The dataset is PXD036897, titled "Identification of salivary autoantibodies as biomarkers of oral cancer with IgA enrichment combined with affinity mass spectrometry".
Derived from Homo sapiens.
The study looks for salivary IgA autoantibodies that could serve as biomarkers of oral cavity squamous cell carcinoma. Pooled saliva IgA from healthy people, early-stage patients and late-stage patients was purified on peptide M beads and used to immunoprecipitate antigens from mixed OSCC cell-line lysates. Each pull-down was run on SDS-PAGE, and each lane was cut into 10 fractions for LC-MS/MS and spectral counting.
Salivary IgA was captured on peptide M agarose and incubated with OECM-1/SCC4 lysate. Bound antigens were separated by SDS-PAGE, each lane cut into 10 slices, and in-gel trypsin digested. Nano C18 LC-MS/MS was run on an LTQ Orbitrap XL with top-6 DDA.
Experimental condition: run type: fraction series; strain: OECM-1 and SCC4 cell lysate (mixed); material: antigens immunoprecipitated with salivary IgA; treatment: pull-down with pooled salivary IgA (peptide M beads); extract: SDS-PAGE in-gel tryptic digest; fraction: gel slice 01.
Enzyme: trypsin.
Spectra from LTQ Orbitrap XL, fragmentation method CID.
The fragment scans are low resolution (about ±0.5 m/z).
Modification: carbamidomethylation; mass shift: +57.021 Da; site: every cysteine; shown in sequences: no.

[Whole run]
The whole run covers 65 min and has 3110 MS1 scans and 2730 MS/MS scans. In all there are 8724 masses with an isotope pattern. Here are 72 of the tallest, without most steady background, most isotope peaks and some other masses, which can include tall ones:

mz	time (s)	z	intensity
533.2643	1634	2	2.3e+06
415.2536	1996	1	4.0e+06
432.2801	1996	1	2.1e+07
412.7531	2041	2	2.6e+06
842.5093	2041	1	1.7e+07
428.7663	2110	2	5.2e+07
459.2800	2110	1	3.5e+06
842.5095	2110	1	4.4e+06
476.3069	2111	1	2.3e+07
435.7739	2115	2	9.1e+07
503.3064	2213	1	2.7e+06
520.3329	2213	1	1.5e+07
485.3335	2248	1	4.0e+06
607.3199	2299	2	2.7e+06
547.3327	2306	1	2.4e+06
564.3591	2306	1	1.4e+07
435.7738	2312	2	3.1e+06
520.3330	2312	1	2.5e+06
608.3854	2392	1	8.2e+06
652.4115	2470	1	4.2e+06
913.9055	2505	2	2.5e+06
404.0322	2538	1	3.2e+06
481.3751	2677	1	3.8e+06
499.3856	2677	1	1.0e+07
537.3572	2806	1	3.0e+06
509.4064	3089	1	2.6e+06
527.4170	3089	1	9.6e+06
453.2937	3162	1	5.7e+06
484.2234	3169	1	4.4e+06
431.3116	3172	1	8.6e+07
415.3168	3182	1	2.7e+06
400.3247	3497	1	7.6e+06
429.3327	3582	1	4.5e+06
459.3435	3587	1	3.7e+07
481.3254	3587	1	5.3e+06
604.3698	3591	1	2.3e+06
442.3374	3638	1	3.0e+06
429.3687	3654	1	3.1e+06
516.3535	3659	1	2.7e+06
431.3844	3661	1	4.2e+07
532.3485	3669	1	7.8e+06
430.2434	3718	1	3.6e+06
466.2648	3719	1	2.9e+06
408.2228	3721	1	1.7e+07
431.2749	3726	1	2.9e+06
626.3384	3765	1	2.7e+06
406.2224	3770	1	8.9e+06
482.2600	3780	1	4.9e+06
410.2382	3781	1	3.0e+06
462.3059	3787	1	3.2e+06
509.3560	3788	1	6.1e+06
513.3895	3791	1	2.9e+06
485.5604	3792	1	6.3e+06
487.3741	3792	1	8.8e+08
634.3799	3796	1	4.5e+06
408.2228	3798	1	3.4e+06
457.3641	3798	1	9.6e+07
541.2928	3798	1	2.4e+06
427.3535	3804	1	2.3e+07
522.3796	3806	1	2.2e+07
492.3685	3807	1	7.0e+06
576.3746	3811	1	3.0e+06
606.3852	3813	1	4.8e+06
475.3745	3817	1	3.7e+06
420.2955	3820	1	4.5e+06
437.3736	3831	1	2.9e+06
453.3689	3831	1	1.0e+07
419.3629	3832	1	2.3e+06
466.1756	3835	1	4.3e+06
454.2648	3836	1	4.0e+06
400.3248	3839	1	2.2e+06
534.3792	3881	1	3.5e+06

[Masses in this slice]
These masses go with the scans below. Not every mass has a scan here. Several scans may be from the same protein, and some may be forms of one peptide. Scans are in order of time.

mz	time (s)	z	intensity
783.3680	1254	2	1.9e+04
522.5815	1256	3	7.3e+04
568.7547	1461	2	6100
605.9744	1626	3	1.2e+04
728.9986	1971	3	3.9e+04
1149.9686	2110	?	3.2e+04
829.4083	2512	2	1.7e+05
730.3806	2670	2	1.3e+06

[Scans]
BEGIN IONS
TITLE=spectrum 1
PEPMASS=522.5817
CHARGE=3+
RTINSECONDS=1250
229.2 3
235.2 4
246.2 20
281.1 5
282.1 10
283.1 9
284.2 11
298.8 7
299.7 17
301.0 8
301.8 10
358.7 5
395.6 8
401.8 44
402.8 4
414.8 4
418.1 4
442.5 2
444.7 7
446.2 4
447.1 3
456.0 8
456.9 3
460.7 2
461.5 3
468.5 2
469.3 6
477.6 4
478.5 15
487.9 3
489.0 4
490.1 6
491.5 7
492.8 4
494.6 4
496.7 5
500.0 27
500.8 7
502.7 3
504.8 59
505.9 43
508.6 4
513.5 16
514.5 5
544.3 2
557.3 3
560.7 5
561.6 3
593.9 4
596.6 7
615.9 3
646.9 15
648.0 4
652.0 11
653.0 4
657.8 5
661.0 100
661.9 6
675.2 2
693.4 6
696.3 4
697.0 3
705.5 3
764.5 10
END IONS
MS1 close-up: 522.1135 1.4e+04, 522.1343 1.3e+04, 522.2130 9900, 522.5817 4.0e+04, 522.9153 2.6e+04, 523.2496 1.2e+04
What each peak is: 246.2 = y2 +AR, 446.2 = y4 +AE, 235.2 = b2 +YA, 764.5 = b6, 661.0 = b11^2, 652.0 = b11-H2O^2, 401.8 = y7^2 or y10^3
Hits: {"YAEERDRAEAEAR": 0.85, "anything else": 0.15}

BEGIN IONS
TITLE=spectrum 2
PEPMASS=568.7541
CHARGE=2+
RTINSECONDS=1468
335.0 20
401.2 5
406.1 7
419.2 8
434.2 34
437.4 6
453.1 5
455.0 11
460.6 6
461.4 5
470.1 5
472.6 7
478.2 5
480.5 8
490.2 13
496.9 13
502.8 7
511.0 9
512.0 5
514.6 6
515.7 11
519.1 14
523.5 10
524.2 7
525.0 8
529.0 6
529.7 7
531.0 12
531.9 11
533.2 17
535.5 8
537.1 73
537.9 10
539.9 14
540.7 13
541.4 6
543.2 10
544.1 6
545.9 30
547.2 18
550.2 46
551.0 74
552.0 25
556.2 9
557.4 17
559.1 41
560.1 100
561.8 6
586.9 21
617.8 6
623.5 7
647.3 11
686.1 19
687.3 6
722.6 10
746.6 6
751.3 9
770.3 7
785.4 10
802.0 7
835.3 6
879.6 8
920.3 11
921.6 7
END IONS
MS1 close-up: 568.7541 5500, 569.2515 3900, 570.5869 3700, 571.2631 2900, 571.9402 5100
What each peak is: 335.0 = y2 +CR, 434.2 = y3 +V, 533.2 = y4 +V, 647.3 = y5 +N, 920.3 = y8 +SDA, 419.2 = b4, 490.2 = b5 +A, 401.2 = b4-H2O, 686.1 = b7-NH3, 560.1 = precursor-H2O^2, 687.3 = b7-NH3 13C
Hits: {"DTSDANVVCR": 0.99}
Source protein: Scavenger receptor cysteine-rich domain-containing protein DMBT1 (DMBT1, Q9UGM3)

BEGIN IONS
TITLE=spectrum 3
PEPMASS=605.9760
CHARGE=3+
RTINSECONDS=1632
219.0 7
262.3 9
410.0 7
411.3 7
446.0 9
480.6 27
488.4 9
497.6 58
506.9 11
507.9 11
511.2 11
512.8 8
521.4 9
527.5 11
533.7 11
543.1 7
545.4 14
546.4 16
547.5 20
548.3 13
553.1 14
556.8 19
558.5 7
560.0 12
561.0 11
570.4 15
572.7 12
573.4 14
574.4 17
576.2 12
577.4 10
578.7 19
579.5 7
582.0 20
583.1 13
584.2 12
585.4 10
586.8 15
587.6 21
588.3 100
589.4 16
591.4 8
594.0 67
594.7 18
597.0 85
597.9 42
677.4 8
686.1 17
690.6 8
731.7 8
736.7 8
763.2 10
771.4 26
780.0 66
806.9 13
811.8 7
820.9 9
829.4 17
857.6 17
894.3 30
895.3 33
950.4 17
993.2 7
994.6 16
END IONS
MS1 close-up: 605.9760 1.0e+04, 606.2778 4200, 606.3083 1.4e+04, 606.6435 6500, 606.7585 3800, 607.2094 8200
What each peak is: -
Hits: no reliable match

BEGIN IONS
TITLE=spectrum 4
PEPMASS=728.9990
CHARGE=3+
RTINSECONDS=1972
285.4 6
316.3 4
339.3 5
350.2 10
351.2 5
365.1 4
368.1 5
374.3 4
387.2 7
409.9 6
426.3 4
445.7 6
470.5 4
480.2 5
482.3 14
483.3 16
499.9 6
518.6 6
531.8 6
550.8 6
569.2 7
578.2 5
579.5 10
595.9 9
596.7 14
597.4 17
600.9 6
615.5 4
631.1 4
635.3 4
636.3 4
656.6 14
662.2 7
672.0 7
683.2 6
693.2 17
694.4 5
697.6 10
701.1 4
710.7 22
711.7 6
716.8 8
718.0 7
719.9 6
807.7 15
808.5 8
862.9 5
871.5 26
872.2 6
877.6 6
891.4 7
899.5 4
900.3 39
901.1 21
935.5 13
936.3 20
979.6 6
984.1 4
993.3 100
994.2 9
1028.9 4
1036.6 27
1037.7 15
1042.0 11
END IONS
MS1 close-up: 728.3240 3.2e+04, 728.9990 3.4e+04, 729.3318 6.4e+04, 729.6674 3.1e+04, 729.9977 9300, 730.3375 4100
What each peak is: -
Hits: unassigned

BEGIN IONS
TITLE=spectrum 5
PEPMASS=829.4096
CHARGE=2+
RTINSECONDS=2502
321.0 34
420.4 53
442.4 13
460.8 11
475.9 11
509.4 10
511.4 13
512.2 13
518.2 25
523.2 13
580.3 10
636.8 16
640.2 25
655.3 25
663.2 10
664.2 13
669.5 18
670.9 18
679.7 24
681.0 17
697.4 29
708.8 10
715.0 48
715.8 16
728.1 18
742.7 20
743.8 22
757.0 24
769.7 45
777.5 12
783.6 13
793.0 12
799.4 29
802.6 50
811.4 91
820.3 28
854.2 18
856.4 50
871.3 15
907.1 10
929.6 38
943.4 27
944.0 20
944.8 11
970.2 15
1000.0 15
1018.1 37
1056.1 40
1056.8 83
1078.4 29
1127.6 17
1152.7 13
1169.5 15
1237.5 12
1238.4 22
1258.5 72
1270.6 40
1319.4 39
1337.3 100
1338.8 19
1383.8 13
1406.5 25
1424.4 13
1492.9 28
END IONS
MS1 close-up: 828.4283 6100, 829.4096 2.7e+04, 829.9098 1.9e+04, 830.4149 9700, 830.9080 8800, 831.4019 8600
What each peak is: 321.0 = y3 +SSK, 420.4 = y4 +V, 640.2 = y6 +GY, 856.4 = y8 +SE, 943.4 = y9 +S, 1056.1 = y10 +I, 1169.5 = y11 +L, 1270.6 = y12 +T, 1383.8 = y13 +I, 1238.4 = b12, 1337.3 = b13 +V, 697.4 = b7-H2O, 871.3 = b9-H2O, 1406.5 = b14-H2O, 820.3 = precursor-H2O^2
Hits: {"GGCITLISSEGYVSSK": 0.99}
Source protein: Polymeric immunoglobulin receptor (PIGR, P01833)

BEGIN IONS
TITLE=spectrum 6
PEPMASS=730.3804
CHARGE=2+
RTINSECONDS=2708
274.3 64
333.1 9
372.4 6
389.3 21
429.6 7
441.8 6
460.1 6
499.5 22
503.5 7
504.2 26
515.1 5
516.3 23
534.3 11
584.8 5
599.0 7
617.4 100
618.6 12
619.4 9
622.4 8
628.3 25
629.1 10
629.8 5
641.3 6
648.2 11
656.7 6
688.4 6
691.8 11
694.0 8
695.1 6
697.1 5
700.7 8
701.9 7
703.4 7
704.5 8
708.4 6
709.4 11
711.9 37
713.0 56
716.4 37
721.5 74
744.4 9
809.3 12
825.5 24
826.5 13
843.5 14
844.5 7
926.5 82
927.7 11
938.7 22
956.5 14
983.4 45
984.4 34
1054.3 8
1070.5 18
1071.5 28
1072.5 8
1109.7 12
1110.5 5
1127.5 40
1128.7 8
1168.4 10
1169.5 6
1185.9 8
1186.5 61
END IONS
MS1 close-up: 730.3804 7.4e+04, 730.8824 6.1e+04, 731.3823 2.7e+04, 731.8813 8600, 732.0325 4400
What each peak is: 274.3 = y2 +VR, 389.3 = y3 +D, 504.2 = y4 +D, 617.4 = y5 +L, 716.4 = y6 +V, 926.5 = y8 +PI, 983.4 = y9 +G, 1070.5 = y10 +S, 1127.5 = y11 +G, 628.3 = y12^2 +Q, 656.7 = y13^2 +G, 333.1 = b3 +FGQ, 534.3 = b6 +GSG, 744.4 = b8 +PI, 843.5 = b9 +V, 956.5 = b10 +L, 1071.5 = b11 +D, 1186.5 = b12 +D, 460.1 = b5-NH3, 516.3 = b6-H2O, 825.5 = b9-H2O, 1168.4 = b12-H2O, 721.5 = precursor-H2O^2, 618.6 = y5 13C, 826.5 = b9-H2O 13C, 844.5 = b9 13C, 927.7 = y8 13C, 984.4 = y9 13C, 1072.5 = b11 13C
Hits: {"FGQGSGPIVLDDVR": 0.99}
Source protein: Scavenger receptor cysteine-rich domain-containing protein DMBT1 (DMBT1, Q9UGM3)

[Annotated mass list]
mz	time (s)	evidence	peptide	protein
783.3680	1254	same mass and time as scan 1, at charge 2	YAEERDRAEAEAR	-
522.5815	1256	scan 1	YAEERDRAEAEAR	-
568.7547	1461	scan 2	DTSDANVVCR	DMBT1
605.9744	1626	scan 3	not assigned	-
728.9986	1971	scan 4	not assigned	-
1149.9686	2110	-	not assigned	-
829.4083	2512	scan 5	GGCITLISSEGYVSSK	PIGR
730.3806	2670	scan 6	FGQGSGPIVLDDVR	DMBT1

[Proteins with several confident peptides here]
- Scans 2 and 6: 2 peptides of Scavenger receptor cysteine-rich domain-containing protein DMBT1 (DMBT1, Q9UGM3). These scans cover residues 289-302 and 393-402 of its 2413 residues.